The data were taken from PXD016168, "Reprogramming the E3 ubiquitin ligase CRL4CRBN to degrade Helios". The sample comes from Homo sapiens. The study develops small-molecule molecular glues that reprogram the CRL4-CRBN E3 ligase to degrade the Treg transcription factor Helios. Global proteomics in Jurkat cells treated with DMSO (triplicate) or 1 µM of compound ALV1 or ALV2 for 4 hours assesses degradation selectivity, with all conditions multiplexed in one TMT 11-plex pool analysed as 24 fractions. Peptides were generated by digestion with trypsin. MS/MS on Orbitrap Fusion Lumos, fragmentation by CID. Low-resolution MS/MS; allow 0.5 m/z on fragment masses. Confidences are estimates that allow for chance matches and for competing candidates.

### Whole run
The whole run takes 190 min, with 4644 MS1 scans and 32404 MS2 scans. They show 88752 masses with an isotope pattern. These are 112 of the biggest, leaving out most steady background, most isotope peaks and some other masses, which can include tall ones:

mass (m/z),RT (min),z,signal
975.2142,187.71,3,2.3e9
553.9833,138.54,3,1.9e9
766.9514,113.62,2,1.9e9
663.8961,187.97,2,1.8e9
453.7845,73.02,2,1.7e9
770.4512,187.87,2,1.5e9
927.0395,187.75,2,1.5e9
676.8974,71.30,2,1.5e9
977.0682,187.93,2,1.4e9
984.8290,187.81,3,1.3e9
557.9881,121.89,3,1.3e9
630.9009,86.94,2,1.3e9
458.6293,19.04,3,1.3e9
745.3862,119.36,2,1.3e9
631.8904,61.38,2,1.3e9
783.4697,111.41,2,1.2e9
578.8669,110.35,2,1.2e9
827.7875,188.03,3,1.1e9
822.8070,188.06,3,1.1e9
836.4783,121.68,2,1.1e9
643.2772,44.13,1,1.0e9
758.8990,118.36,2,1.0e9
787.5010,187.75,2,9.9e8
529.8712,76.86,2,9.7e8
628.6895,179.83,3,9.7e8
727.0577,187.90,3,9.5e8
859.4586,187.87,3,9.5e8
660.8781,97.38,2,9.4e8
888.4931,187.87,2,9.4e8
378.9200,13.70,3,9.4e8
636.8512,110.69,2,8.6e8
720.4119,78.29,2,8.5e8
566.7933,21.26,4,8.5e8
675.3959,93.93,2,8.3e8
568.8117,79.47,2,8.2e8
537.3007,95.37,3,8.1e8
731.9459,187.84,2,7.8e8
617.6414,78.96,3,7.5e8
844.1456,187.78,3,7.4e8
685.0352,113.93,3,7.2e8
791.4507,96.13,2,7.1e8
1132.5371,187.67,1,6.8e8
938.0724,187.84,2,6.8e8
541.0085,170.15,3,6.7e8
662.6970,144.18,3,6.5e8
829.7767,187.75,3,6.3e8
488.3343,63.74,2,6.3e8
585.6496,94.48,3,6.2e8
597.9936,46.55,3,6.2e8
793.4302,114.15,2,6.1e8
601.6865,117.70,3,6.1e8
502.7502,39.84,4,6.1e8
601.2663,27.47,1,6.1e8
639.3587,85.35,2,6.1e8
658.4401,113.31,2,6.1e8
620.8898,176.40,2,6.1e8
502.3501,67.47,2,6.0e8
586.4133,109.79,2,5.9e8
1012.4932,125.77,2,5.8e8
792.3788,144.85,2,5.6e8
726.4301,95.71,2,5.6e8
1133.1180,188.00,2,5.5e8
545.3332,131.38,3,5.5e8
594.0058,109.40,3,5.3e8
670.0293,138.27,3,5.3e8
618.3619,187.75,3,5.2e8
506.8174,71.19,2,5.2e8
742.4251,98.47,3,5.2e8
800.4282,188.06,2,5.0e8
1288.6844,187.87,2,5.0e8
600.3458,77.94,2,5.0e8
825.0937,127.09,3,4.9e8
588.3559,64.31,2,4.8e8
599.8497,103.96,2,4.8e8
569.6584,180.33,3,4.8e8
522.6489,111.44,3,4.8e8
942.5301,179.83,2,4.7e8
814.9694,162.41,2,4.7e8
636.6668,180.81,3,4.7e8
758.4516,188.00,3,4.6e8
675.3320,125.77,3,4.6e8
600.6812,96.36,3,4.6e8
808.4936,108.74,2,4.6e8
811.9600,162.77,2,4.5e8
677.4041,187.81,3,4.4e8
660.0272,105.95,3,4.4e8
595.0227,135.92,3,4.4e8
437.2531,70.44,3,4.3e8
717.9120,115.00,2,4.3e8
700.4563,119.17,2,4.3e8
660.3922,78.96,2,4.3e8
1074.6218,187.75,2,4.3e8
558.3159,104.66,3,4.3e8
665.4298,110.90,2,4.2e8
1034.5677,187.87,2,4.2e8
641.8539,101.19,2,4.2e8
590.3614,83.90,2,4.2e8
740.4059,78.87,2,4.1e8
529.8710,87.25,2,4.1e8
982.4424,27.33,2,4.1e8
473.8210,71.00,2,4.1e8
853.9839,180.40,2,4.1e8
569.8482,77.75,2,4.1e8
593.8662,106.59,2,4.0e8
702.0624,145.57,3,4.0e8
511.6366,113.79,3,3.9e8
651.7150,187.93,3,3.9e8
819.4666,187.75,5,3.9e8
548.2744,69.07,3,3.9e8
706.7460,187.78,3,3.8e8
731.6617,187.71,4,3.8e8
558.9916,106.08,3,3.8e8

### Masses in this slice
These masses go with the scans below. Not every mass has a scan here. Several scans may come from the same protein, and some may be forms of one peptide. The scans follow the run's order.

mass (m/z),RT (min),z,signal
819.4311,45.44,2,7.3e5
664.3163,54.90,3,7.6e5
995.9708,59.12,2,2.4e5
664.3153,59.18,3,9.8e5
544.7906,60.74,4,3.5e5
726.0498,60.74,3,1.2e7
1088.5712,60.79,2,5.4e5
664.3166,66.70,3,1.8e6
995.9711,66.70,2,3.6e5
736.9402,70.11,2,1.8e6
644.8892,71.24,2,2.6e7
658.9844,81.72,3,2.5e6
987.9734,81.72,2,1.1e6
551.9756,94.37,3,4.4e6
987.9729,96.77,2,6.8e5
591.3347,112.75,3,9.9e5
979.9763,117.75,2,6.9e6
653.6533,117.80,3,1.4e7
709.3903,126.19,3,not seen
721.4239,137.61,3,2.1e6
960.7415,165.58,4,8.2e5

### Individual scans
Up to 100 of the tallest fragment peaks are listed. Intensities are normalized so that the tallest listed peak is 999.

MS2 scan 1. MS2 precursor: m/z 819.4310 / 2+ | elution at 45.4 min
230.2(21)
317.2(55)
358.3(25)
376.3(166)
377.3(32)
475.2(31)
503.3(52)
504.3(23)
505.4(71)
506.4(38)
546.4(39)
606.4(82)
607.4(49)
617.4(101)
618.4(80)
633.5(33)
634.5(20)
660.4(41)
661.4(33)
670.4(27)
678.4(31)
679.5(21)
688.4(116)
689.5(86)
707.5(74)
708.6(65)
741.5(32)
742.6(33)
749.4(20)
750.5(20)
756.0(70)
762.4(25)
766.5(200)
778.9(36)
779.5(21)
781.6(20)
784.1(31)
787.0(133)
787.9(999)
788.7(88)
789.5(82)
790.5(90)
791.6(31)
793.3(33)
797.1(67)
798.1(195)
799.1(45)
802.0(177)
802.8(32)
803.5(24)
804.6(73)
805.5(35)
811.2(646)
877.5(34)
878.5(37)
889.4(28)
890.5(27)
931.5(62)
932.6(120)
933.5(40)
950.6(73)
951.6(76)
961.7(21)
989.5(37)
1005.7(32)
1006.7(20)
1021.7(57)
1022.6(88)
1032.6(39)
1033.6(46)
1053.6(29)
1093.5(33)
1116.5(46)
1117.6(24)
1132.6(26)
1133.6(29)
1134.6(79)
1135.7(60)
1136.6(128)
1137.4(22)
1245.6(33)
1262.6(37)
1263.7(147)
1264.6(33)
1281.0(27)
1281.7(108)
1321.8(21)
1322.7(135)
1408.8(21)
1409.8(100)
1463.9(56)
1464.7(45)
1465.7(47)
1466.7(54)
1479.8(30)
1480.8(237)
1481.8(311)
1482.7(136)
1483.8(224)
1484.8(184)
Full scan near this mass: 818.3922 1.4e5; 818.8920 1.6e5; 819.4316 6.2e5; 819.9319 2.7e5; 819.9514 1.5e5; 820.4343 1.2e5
Assigned peaks: 317.2 (b1), 358.3 (y1-H2O), 376.3 (y1), 377.3 (y1 isotope), 475.2 (a2), 503.3 (b2), 504.3 (b2 isotope), 505.4 (y2), 606.4 (y3), 617.4 (b3), 660.4 (a4), 670.4 (b4-H2O), 688.4 (b4), 707.5 (y4), 803.5 (y5-H2O), 931.5 (b6), 932.6 (y6-H2O), 950.6 (y6), 1021.7 (y7), 1032.6 (b7), 1116.5 (b8-NH3), 1133.6 (b8), 1245.6 (b9-NH3), 1262.6 (b9), 1321.8 (y9)
Hits: {"(tmt)-SWNAENTTEK(tmt)": "almost certain"}
Source protein: Fanconi anemia group M protein (FANCM, Q8IYD8)

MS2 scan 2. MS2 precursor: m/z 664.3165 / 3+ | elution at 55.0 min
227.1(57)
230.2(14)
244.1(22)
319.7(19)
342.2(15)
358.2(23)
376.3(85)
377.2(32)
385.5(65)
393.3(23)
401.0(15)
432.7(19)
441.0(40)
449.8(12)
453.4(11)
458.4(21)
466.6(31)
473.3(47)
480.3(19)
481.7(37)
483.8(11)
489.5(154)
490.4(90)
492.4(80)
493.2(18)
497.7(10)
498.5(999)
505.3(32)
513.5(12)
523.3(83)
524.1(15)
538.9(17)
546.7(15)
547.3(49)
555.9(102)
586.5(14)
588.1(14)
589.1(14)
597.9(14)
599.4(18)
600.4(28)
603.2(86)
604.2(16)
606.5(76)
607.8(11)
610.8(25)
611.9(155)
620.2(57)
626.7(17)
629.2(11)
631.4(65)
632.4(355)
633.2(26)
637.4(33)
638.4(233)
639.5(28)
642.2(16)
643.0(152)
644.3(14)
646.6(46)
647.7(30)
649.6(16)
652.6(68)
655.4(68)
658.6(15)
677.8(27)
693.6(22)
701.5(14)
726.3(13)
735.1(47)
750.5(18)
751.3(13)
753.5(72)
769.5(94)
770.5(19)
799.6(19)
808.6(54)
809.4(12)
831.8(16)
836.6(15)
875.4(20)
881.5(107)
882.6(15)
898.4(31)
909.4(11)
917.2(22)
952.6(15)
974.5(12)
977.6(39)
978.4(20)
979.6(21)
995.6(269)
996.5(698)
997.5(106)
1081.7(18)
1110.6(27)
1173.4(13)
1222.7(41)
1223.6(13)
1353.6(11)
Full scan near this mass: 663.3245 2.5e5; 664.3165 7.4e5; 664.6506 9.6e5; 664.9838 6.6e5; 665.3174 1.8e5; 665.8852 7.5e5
Assigned peaks: 358.2 (y1-H2O), 376.3 (y1), 393.3 (b1), 489.5 (y6-H2O++), 492.4 (b2), 498.5 (y6++), 523.3 (y2), 555.9 (y7++), 603.2 (b8-H2O++), 606.5 (b3), 610.8 (y8-H2O++), 611.9 (b8++), 638.4 (y3), 639.5 (y3 isotope), 693.6 (y9++), 735.1 (b10++), 753.5 (b4), 769.5 (y4), 770.5 (y4 isotope), 808.6 (b11++), 881.5 (b5), 882.6 (b5 isotope), 898.4 (y5), 977.6 (y6-H2O), 978.4 (y6-H2O isotope), 995.6 (y6), 996.5 (b6), 997.5 (b6 isotope), 1110.6 (y7), 1222.7 (b8), 1223.6 (b8 isotope)
Hits: {"(tmt)-YVNM(ox)QDPEMDM(ox)K(tmt)": "almost certain"}
Source protein: NADH dehydrogenase [ubiquinone] iron-sulfur protein 8, mitochondrial (NDUFS8, O00217)

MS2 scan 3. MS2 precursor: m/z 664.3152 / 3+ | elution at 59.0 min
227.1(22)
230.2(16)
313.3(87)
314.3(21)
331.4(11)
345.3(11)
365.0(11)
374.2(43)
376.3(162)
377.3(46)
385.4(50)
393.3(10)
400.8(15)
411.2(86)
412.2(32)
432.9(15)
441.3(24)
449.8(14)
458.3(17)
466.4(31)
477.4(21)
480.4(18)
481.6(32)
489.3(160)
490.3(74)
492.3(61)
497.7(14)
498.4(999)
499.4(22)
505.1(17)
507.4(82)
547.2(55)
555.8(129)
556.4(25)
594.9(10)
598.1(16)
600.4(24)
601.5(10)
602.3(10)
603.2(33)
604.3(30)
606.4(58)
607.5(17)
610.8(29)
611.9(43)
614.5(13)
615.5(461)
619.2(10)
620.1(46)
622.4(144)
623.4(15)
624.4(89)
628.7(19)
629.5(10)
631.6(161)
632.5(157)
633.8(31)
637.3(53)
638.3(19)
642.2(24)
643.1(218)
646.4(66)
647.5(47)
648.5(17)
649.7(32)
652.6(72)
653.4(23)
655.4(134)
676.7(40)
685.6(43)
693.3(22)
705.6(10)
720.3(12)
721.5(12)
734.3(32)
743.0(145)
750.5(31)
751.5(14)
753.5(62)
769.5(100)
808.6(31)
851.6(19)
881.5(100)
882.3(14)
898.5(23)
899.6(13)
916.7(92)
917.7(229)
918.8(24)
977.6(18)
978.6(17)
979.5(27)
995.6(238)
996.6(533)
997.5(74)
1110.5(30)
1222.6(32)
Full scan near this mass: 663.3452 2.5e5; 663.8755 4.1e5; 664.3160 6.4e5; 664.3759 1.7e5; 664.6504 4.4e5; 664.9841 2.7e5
Same precursor as scan 2, but 4 min later. A modification may sit on another residue here, which would move the fragments between the two sites. Recurring here: that scan's y1, y4, y5, y6, y6++, y7, y7++ and y9++.
Assigned peaks: 376.3 (y1), 377.3 (y1 isotope), 489.3 (y6-H2O++ or y2-H2O), 492.3 (b2), 498.4 (y6++), 507.4 (y2), 555.8 (y7++), 606.4 (b3), 607.5 (b3 isotope), 622.4 (y3), 623.4 (y3 isotope), 693.3 (y9++), 743.0 (b10++), 750.5 (y10++), 753.5 (b4), 769.5 (y4), 808.6 (b11++), 881.5 (b5), 882.3 (b5 isotope), 898.5 (y5), 899.6 (y5 isotope), 979.5 (b6-NH3), 995.6 (y6), 996.6 (b6), 997.5 (b6 isotope), 1110.5 (y7), 1222.6 (b8)
Hits: {"(tmt)-YVNM(ox)QDPEM(ox)DMK(tmt)": "almost certain"}
Source protein: NADH dehydrogenase [ubiquinone] iron-sulfur protein 8, mitochondrial (NDUFS8, O00217)

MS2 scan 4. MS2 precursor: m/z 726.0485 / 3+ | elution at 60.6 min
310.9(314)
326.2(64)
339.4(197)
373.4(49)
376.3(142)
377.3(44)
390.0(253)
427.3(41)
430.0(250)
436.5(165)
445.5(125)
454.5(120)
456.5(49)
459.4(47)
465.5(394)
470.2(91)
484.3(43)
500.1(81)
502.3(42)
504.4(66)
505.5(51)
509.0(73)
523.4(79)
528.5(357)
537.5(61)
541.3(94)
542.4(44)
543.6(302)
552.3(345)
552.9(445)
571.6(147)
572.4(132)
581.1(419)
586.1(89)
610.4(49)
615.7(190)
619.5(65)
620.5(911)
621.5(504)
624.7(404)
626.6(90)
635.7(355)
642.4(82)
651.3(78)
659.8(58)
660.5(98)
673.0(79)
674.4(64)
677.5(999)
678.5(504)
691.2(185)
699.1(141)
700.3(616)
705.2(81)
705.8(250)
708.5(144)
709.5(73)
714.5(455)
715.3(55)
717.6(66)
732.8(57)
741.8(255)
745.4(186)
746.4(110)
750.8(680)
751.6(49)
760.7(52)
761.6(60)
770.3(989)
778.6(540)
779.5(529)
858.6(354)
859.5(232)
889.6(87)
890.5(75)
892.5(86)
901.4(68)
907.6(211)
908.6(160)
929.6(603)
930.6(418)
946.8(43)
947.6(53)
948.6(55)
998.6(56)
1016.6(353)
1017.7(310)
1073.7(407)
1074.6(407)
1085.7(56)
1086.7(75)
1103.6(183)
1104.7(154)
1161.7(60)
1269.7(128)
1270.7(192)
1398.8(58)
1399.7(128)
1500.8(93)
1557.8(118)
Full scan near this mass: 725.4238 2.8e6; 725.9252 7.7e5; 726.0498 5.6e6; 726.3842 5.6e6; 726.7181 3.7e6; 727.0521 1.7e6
Assigned peaks: 310.9 (y3++), 339.4 (y4++), 376.3 (y1), 377.3 (y1 isotope), 390.0 (y5++), 430.0 (b7++), 454.5 (y6++), 484.3 (b3-H2O), 500.1 (b9-H2O++), 502.3 (b3), 509.0 (b9++), 523.4 (y2), 528.5 (b10-H2O++), 537.5 (b10++), 541.3 (b4-H2O), 581.1 (y9++), 586.1 (b11++), 620.5 (y3), 624.7 (y10++), 626.6 (b12-H2O++), 635.7 (b12++), 674.4 (b5), 677.5 (y4), 678.5 (y4 isotope), 691.2 (b13-H2O++), 700.3 (b13++), 745.4 (b6), 746.4 (b6 isotope), 750.8 (b14++), 778.6 (y5), 858.6 (b7), 859.5 (b7 isotope), 889.6 (y6-H2O), 907.6 (y6), 929.6 (b8), 998.6 (b9-H2O), 1016.6 (b9), 1073.7 (b10), 1085.7 (y8-H2O), 1086.7 (y8-NH3), 1103.6 (y8), 1104.7 (y8 isotope), 1269.7 (b12), 1398.8 (b13)
Hits: {"(tmt)-SGQGDALASGPVETGPM(ox)K(tmt)": "almost certain"}
Source protein: Serine/threonine-protein kinase mTOR (MTOR, P42345)

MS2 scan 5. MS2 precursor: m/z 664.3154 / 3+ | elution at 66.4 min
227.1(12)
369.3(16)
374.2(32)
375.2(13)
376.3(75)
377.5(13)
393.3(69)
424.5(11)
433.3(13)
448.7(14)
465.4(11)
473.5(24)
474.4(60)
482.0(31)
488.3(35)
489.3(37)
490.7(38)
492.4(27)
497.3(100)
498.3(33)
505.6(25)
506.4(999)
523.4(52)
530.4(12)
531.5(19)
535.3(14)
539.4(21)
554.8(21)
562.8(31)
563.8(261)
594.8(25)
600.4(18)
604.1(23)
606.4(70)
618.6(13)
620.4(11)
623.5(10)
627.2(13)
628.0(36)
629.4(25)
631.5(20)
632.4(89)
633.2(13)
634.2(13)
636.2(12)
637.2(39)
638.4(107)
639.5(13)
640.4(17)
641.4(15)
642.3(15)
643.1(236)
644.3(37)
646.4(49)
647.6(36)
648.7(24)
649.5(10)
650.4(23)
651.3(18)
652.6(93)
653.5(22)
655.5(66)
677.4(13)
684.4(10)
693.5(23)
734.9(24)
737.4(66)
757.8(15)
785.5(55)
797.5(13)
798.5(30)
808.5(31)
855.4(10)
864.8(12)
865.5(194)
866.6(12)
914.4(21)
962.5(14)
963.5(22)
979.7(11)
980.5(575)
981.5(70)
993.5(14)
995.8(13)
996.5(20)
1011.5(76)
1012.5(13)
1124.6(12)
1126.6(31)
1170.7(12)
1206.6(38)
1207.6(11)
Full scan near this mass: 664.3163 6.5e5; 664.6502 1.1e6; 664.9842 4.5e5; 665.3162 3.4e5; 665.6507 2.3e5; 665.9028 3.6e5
Same precursor as scan 3, but 7 min later. A modification may sit on another residue here, which would move the fragments between the two sites. Shared peaks include that scan's b2, b3, b11++, y1 and y9++.
Assigned peaks: 376.3 (y1), 377.5 (y1 isotope), 393.3 (b1), 474.4 (b2-H2O), 492.4 (b2), 497.3 (y6-H2O++), 506.4 (y6++), 523.4 (y2), 539.4 (b7++), 563.8 (y7++), 604.1 (b8++), 606.4 (b3), 628.0 (y8++), 638.4 (y3), 639.5 (y3 isotope), 693.5 (y9++), 734.9 (b10++), 737.4 (b4), 785.5 (y4), 808.5 (b11++), 865.5 (b5), 866.6 (b5 isotope), 963.5 (b6-NH3), 980.5 (b6), 981.5 (b6 isotope), 1011.5 (y6), 1012.5 (y6 isotope), 1126.6 (y7), 1206.6 (b8), 1207.6 (b8 isotope)
Hits: {"(tmt)-YVNMQDPEM(ox)DM(ox)K(tmt)": "almost certain"}
Source protein: NADH dehydrogenase [ubiquinone] iron-sulfur protein 8, mitochondrial (NDUFS8, O00217)

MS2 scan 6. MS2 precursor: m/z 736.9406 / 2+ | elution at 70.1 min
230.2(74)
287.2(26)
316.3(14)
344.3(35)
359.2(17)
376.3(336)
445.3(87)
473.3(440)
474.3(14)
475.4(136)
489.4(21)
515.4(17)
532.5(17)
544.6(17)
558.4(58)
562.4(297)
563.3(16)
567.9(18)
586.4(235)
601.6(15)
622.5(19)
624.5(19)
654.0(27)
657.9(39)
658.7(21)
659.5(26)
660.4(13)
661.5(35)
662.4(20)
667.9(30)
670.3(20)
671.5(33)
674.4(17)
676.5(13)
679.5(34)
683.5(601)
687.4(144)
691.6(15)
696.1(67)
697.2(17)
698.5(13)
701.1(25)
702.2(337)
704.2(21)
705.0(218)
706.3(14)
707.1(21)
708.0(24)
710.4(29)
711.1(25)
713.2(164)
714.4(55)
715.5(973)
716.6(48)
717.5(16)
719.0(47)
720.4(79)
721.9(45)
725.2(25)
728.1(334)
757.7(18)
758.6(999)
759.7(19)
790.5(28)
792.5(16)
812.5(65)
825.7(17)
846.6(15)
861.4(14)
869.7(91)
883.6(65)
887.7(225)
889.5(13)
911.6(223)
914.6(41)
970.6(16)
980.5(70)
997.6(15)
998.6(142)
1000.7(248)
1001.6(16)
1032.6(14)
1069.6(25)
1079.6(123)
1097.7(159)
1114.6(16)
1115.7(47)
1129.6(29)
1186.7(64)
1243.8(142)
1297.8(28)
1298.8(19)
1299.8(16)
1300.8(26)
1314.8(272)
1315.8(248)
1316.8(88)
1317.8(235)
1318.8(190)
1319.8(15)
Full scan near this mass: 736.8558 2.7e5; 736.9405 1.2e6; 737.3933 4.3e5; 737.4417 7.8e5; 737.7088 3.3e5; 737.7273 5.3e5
Assigned peaks: 287.2 (b1), 344.3 (b2), 376.3 (y1), 445.3 (a3), 473.3 (b3), 474.3 (b3 isotope), 475.4 (y2), 558.4 (a4), 562.4 (y3), 563.3 (y3 isotope), 586.4 (b4), 661.5 (y4), 687.4 (a5), 715.5 (b5), 716.6 (b5 isotope), 728.1 (precursor-H2O++), 758.6 (y5), 759.7 (y5 isotope), 812.5 (b6), 869.7 (y6-H2O), 883.6 (a7), 887.7 (y6), 911.6 (b7), 980.5 (b8-H2O), 998.6 (b8), 1000.7 (y7), 1001.6 (y7 isotope), 1079.6 (b9-H2O), 1097.7 (b9), 1186.7 (y9)
Hits: {"(tmt)-GGEIQ(deam)PVSVK(tmt)": "almost certain"}
Source protein: 10 kDa heat shock protein, mitochondrial (HSPE1, P61604)

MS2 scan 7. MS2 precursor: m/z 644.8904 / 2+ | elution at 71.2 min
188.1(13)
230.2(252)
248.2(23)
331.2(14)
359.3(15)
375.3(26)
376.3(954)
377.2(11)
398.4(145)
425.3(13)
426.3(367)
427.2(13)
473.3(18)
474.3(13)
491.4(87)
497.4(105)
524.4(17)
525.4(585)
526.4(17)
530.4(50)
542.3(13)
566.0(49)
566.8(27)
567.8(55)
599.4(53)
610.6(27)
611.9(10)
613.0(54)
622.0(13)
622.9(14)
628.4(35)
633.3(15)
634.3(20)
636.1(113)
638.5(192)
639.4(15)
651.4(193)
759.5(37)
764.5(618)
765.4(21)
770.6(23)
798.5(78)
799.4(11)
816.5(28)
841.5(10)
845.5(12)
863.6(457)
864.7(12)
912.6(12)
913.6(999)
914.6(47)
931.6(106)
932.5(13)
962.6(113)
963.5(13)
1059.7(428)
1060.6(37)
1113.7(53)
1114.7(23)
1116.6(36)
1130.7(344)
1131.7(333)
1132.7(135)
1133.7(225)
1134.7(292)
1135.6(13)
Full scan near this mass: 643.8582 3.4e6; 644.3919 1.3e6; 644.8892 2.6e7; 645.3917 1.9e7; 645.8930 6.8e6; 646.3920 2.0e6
Assigned peaks: 376.3 (y1), 377.2 (y1 isotope), 398.4 (a2), 426.3 (b2), 427.2 (b2 isotope), 491.4 (y2), 497.4 (a3), 525.4 (b3), 526.4 (b3 isotope), 610.6 (a4), 634.3 (y3-NH3), 636.1 (precursor-H2O++), 638.5 (b4), 639.4 (b4 isotope), 651.4 (y3), 764.5 (y4), 765.4 (y4 isotope), 770.6 (a5), 798.5 (b5), 799.4 (b5 isotope), 863.6 (y5), 864.7 (y5 isotope), 913.6 (b6), 914.6 (b6 isotope), 962.6 (y6), 963.5 (y6 isotope)
Hits: {"(tmt)-PVVIC(cam)DK(tmt)": "almost certain"}
Source protein: Glutamine--fructose-6-phosphate aminotransferase [isomerizing] 1 (GFPT1, Q06210)

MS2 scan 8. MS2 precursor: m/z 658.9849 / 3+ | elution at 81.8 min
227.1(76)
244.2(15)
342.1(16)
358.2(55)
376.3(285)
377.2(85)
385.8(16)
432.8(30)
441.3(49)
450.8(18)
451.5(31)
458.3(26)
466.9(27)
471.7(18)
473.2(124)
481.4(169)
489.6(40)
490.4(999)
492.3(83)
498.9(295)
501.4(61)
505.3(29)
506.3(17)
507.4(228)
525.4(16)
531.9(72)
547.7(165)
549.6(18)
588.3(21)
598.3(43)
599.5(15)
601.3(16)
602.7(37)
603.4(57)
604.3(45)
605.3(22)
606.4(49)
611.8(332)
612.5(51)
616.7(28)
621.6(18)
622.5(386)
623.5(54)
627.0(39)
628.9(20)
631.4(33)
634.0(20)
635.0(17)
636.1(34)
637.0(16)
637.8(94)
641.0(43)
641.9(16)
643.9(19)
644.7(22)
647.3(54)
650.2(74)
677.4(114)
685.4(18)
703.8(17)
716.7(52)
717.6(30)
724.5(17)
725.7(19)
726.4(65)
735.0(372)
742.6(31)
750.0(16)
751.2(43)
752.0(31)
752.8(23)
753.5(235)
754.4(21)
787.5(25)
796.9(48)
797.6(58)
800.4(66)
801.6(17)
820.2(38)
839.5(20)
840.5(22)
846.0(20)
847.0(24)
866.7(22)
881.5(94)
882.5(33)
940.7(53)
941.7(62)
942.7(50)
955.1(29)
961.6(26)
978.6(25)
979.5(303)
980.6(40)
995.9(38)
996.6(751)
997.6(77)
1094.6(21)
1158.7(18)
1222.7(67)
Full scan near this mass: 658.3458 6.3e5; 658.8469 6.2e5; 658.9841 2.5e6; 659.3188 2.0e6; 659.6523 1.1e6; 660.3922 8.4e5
Compared with scan 3, the neutral mass is about 15.99 Da lighter. Shared peaks include scan 3's b2, b3, b5, b6, y1, y2 and y3. Shifted by that mass, divided by the ion's charge: scan 3's b10++ to 735.0, b11++ to 800.4, y6 to 979.5, y6++ to 490.4, y7 to 1094.6.
Assigned peaks: 376.3 (y1), 377.2 (y1 isotope), 481.4 (y6-H2O++), 490.4 (y6++), 492.3 (b2), 498.9 (b6++), 507.4 (y2), 547.7 (b7++ or y7++), 606.4 (b3), 611.8 (y8++ or b8++), 622.5 (y3), 623.5 (y3 isotope), 677.4 (b9++), 735.0 (b10++), 753.5 (y4 or b4), 800.4 (b11++), 881.5 (b5), 961.6 (y6-H2O), 979.5 (y6), 980.6 (y6 isotope), 996.6 (b6), 997.6 (b6 isotope), 1094.6 (y7)
Hits: {"(tmt)-YVNM(ox)QDPEMDMK(tmt)": "almost certain"}
Source protein: NADH dehydrogenase [ubiquinone] iron-sulfur protein 8, mitochondrial (NDUFS8, O00217)

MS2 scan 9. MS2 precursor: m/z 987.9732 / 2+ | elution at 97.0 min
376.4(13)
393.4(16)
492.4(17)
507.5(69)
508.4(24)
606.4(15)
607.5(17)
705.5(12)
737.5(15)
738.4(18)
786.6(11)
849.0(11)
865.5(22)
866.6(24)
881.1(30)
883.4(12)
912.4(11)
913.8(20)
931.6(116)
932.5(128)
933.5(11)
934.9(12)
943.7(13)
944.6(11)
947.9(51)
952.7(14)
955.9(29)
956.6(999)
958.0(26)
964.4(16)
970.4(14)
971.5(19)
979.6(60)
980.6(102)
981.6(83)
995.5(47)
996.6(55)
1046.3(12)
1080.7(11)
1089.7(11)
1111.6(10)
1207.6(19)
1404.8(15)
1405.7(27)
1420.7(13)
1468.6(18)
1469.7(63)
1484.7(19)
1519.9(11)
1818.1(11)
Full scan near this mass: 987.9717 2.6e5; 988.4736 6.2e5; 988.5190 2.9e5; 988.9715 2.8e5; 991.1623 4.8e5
Relative to scan 3, the neutral mass is about 15.99 Da lighter. Recurring here: that scan's y2 and y6. Moved by the same mass: that scan's b5 to 865.5, b6 to 980.6.
Assigned peaks: 507.5 (y2), 508.4 (y2 isotope), 865.5 (b5), 980.6 (b6), 995.5 (y6)
Hits: {"(tmt)-YVNMQDPEM(ox)DMK(tmt)": "highly likely"}
Source protein: NADH dehydrogenase [ubiquinone] iron-sulfur protein 8, mitochondrial (NDUFS8, O00217)

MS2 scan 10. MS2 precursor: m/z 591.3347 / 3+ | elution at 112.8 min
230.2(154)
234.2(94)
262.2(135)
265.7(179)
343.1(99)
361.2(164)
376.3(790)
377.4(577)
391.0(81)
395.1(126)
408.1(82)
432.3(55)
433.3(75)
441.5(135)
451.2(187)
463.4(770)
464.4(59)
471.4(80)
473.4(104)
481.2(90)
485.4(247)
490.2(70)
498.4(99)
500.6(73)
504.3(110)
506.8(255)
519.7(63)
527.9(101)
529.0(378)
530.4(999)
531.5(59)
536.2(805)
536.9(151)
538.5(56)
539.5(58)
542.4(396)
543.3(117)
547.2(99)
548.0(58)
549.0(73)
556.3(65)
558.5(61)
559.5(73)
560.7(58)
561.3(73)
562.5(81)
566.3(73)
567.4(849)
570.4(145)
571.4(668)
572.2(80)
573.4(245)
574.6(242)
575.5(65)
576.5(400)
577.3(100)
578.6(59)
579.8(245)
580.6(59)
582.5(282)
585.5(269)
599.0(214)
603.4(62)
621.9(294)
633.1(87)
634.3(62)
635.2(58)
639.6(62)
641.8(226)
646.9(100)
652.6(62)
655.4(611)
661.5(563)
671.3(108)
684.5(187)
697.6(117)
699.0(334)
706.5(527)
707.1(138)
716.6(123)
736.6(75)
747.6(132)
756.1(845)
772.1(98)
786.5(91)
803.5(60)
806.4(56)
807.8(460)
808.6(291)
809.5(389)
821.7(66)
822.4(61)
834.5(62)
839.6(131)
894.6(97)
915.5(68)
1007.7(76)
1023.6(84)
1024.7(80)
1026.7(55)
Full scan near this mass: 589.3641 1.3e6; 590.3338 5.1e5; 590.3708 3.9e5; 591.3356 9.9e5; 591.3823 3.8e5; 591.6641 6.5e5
Assigned peaks: 234.2 (a2), 262.2 (b2), 361.2 (b3), 376.3 (y1), 463.4 (y2), 464.4 (y2 isotope), 485.4 (y6++), 490.2 (b4), 529.0 (y7++), 558.5 (y3-H2O), 559.5 (y3-NH3), 576.5 (y3), 577.3 (y3 isotope), 599.0 (b10++), 603.4 (b5), 641.8 (y9++), 655.4 (b11++), 699.0 (b12++), 706.5 (y10++), 716.6 (b6), 756.1 (y11++), 803.5 (b7)
Hits: {"NFVELISHQQLSK(tmt)": "almost certain"}
Source protein: Testis-expressed protein 10 (TEX10, Q9NXF1)

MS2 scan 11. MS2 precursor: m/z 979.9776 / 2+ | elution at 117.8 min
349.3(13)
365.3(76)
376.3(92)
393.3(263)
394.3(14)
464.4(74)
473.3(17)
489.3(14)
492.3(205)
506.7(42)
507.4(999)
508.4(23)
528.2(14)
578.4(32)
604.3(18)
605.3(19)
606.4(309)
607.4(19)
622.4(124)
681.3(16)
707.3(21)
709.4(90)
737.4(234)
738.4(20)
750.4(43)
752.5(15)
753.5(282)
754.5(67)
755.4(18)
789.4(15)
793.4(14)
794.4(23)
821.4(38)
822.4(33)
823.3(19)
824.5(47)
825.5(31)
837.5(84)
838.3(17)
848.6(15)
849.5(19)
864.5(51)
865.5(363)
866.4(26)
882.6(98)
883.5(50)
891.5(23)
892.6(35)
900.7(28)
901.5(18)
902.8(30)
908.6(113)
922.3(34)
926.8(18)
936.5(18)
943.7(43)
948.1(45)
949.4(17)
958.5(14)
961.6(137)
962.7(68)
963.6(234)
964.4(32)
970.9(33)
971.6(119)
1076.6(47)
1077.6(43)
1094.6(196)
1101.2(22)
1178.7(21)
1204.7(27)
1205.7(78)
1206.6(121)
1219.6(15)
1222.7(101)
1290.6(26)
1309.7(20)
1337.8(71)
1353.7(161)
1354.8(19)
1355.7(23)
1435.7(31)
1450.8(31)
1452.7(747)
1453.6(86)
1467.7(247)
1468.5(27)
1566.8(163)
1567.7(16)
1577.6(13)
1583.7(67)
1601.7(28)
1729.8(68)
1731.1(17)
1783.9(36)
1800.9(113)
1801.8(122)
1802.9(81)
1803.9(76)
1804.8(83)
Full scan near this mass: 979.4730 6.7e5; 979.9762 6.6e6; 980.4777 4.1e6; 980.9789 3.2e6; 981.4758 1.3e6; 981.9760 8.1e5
Relative to scan 8, the neutral mass is about 15.99 Da lighter. The peaks in common include scan 8's b2, b3, y1, y2, y3 and y7. Shifted by that mass: that scan's b5 to 865.5.
Assigned peaks: 365.3 (a1), 376.3 (y1), 393.3 (b1), 394.3 (b1 isotope), 464.4 (a2), 492.3 (b2), 507.4 (y2), 508.4 (y2 isotope), 578.4 (a3), 606.4 (b3), 607.4 (b3 isotope), 622.4 (y3), 709.4 (a4), 737.4 (b4), 738.4 (b4 isotope), 753.5 (y4), 754.5 (y4 isotope), 837.5 (a5), 864.5 (y5-H2O), 865.5 (b5), 866.4 (b5 isotope), 882.6 (y5), 883.5 (y5 isotope), 961.6 (y6-H2O), 962.7 (y6-H2O isotope), 963.6 (b6-NH3), 964.4 (b6-NH3 isotope), 1076.6 (y7-H2O), 1094.6 (y7), 1178.7 (a8), 1204.7 (y8-H2O), 1205.7 (y8-NH3), 1206.6 (b8), 1222.7 (y8), 1309.7 (a9), 1337.8 (b9), 1353.7 (y9), 1354.8 (y9 isotope), 1435.7 (b10-NH3), 1450.8 (y10-NH3), 1452.7 (b10), 1453.6 (b10 isotope), 1467.7 (y10), 1566.8 (y11), 1567.7 (y11 isotope), 1583.7 (b11)
Hits: {"(tmt)-YVNMQDPEMDMK(tmt)": "almost certain"}
Source protein: NADH dehydrogenase [ubiquinone] iron-sulfur protein 8, mitochondrial (NDUFS8, O00217)

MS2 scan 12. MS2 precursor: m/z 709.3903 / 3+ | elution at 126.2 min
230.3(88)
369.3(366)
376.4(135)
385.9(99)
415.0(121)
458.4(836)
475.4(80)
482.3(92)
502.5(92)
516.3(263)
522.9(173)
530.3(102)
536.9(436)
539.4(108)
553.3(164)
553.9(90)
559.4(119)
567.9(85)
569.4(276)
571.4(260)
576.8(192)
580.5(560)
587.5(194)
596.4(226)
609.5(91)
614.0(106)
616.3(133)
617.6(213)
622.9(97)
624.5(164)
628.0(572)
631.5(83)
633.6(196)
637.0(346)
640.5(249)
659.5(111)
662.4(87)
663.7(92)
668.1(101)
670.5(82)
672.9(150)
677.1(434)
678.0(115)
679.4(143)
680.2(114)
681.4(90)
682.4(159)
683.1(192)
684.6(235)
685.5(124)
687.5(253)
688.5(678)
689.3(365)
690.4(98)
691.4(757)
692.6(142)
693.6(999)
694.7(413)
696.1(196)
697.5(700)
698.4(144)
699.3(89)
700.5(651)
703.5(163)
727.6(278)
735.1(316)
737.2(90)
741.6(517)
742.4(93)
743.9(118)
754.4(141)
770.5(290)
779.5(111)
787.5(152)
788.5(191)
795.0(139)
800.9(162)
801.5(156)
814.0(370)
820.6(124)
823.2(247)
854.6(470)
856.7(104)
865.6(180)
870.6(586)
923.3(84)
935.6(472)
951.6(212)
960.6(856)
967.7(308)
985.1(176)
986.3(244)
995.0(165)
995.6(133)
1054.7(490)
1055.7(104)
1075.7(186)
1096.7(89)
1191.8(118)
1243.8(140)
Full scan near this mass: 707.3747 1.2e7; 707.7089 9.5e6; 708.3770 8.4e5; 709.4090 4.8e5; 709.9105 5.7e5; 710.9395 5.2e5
Assigned peaks: 369.3 (y3), 482.3 (y4), 536.9 (b9++), 559.4 (b5), 569.4 (y5), 580.5 (b10++), 596.4 (y11++), 628.0 (b11-H2O++), 637.0 (b11++), 640.5 (y6), 687.5 (b6), 693.6 (b12++), 703.5 (precursor-H2O+++), 735.1 (b13-H2O++), 741.6 (y7), 742.4 (y7 isotope), 743.9 (b13++), 770.5 (b14-H2O++ or b7-H2O), 779.5 (b14++), 788.5 (b7), 814.0 (b15-H2O++), 823.2 (b15++), 854.6 (y8), 870.6 (b16-H2O++), 935.6 (b8), 967.7 (y9), 1054.7 (y10), 1055.7 (y10 isotope), 1191.8 (y11)
Hits: {"(tmt)-GASGGQTFHSLLTASLPPR": "almost certain"}
Source protein: Integrator complex subunit 1 (INTS1, Q8N201)

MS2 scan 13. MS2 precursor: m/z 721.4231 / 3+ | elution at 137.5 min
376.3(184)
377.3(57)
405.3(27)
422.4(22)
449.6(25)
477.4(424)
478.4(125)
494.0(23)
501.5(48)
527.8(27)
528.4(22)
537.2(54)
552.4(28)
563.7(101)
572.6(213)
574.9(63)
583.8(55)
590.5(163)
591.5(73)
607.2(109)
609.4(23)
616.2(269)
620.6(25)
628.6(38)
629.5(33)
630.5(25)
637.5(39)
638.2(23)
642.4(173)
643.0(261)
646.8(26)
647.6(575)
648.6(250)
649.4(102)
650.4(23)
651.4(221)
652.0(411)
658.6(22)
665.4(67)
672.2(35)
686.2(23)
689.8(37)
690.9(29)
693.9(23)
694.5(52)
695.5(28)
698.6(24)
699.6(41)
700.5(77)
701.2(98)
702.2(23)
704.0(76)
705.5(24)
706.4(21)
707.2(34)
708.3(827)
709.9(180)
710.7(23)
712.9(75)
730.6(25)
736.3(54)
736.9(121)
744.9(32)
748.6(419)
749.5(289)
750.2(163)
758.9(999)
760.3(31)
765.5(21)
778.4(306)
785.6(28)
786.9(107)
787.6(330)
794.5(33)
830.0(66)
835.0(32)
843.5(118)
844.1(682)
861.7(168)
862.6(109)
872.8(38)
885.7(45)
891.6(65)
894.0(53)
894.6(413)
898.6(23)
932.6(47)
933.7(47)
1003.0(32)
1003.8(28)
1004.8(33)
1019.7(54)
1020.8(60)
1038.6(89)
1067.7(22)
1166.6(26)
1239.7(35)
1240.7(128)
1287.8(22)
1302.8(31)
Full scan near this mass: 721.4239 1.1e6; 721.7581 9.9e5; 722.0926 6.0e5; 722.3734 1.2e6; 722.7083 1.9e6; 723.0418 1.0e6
Assigned peaks: 376.3 (y1), 377.3 (y1 isotope), 477.4 (y2), 478.4 (y2 isotope), 572.6 (b10++), 590.5 (y3), 591.5 (y3 isotope), 616.2 (b11++), 642.4 (b12-H2O++), 647.6 (y4), 648.6 (y4 isotope), 651.4 (b12++), 708.3 (b13++), 730.6 (y5-H2O), 748.6 (y5), 758.9 (b14++), 785.6 (b6), 786.9 (b15++), 843.5 (b16++), 861.7 (y6), 862.6 (y6 isotope), 898.6 (b7), 932.6 (y7), 1019.7 (y8)
Hits: {"(tmt)-RDAAAALSSASALTGLTK(tmt)": "almost certain"}
Source protein: Integrator complex subunit 1 (INTS1, Q8N201)

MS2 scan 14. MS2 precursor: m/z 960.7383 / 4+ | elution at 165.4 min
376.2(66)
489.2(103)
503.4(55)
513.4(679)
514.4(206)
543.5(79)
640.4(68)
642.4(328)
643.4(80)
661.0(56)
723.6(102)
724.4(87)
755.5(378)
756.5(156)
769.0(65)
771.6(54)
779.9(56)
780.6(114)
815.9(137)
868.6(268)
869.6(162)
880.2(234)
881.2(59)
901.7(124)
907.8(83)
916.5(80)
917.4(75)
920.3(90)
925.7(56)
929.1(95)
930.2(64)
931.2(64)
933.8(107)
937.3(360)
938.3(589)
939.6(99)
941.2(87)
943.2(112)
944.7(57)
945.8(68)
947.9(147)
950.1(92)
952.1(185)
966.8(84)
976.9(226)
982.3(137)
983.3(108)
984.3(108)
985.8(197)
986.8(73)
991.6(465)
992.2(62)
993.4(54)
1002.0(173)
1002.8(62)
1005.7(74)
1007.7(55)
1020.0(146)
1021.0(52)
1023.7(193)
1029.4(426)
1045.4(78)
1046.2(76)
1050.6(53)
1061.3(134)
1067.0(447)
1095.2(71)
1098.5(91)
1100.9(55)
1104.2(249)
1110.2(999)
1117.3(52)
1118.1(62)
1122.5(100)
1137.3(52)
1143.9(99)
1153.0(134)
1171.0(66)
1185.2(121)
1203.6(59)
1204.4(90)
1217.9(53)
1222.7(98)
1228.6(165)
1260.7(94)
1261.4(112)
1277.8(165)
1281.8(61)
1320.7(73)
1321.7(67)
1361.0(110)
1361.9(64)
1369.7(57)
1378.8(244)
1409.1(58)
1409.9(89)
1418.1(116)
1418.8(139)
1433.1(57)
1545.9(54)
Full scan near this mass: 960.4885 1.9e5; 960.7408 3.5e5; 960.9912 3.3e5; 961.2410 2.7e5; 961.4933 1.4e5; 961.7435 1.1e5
Assigned peaks: 503.4 (y8++), 513.4 (y4), 514.4 (y4 isotope), 642.4 (y5), 643.4 (y5 isotope), 661.0 (y11++), 755.5 (y6), 756.5 (y6 isotope), 780.6 (b11++), 815.9 (b12++), 868.6 (y7), 869.6 (y7 isotope), 938.3 (b14++), 966.8 (b15++), 991.6 (b26+++), 1005.7 (y8), 1029.4 (b27+++), 1067.0 (b28+++), 1110.2 (b29+++), 1153.0 (b20++), 1185.2 (b31+++), 1203.6 (b21++), 1260.7 (b22++), 1320.7 (y11), 1321.7 (y11 isotope), 1418.1 (b25++)
Hits: {"(tmt)-TTTWTRPIMQ(deam)LAEDGASGSATNSNNHLIEPQIR": "more likely than not", "(tmt)-TTTWTRPIMQLAEDGASGSATN(deam)SNNHLIEPQIR": "less likely"}
The fragments leave the site open.
Source protein: E3 ubiquitin-protein ligase NEDD4-like (NEDD4L, Q96PU5), if the peptide is right

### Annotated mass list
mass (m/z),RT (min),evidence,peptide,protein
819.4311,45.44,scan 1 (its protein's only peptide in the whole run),(tmt)-SWNAENTTEK(tmt),FANCM (rests on one peptide)
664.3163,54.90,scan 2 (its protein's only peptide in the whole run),(tmt)-YVNM(ox)QDPEMDM(ox)K(tmt),NDUFS8 (rests on one peptide)
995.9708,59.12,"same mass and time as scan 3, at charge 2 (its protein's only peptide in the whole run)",(tmt)-YVNM(ox)QDPEM(ox)DMK(tmt),NDUFS8 (rests on one peptide)
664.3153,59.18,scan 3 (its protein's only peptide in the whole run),(tmt)-YVNM(ox)QDPEM(ox)DMK(tmt),NDUFS8 (rests on one peptide)
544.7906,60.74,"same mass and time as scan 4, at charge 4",(tmt)-SGQGDALASGPVETGPM(ox)K(tmt),MTOR
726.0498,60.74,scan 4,(tmt)-SGQGDALASGPVETGPM(ox)K(tmt),MTOR
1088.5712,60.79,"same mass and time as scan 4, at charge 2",(tmt)-SGQGDALASGPVETGPM(ox)K(tmt),MTOR
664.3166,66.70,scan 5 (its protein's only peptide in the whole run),(tmt)-YVNMQDPEM(ox)DM(ox)K(tmt),NDUFS8 (rests on one peptide)
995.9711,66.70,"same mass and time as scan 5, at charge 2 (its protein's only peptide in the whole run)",(tmt)-YVNMQDPEM(ox)DM(ox)K(tmt),NDUFS8 (rests on one peptide)
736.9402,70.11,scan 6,(tmt)-GGEIQ(deam)PVSVK(tmt),HSPE1
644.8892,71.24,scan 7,(tmt)-PVVIC(cam)DK(tmt),GFPT1
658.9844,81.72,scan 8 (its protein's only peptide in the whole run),(tmt)-YVNM(ox)QDPEMDMK(tmt),NDUFS8 (rests on one peptide)
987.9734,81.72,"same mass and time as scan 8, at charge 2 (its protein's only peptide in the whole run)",(tmt)-YVNM(ox)QDPEMDMK(tmt),NDUFS8 (rests on one peptide)
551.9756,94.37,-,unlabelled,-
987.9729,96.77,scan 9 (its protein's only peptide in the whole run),(tmt)-YVNMQDPEM(ox)DMK(tmt),NDUFS8 (rests on one peptide)
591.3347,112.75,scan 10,NFVELISHQQLSK(tmt),TEX10
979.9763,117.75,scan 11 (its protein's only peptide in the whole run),(tmt)-YVNMQDPEMDMK(tmt),NDUFS8 (rests on one peptide)
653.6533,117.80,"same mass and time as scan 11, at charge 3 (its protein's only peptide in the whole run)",(tmt)-YVNMQDPEMDMK(tmt),NDUFS8 (rests on one peptide)
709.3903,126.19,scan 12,(tmt)-GASGGQTFHSLLTASLPPR,INTS1
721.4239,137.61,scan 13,(tmt)-RDAAAALSSASALTGLTK(tmt),INTS1
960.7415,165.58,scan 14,(tmt)-TTTWTRPIMQ(deam)LAEDGASGSATNSNNHLIEPQIR (uncertain),"NEDD4L, if the peptide is right"

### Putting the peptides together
- Scans 12 and 13: 2 peptides of Integrator complex subunit 1 (INTS1, Q8N201). These scans cover residues 59-76 and 1297-1315 of its 2190 residues.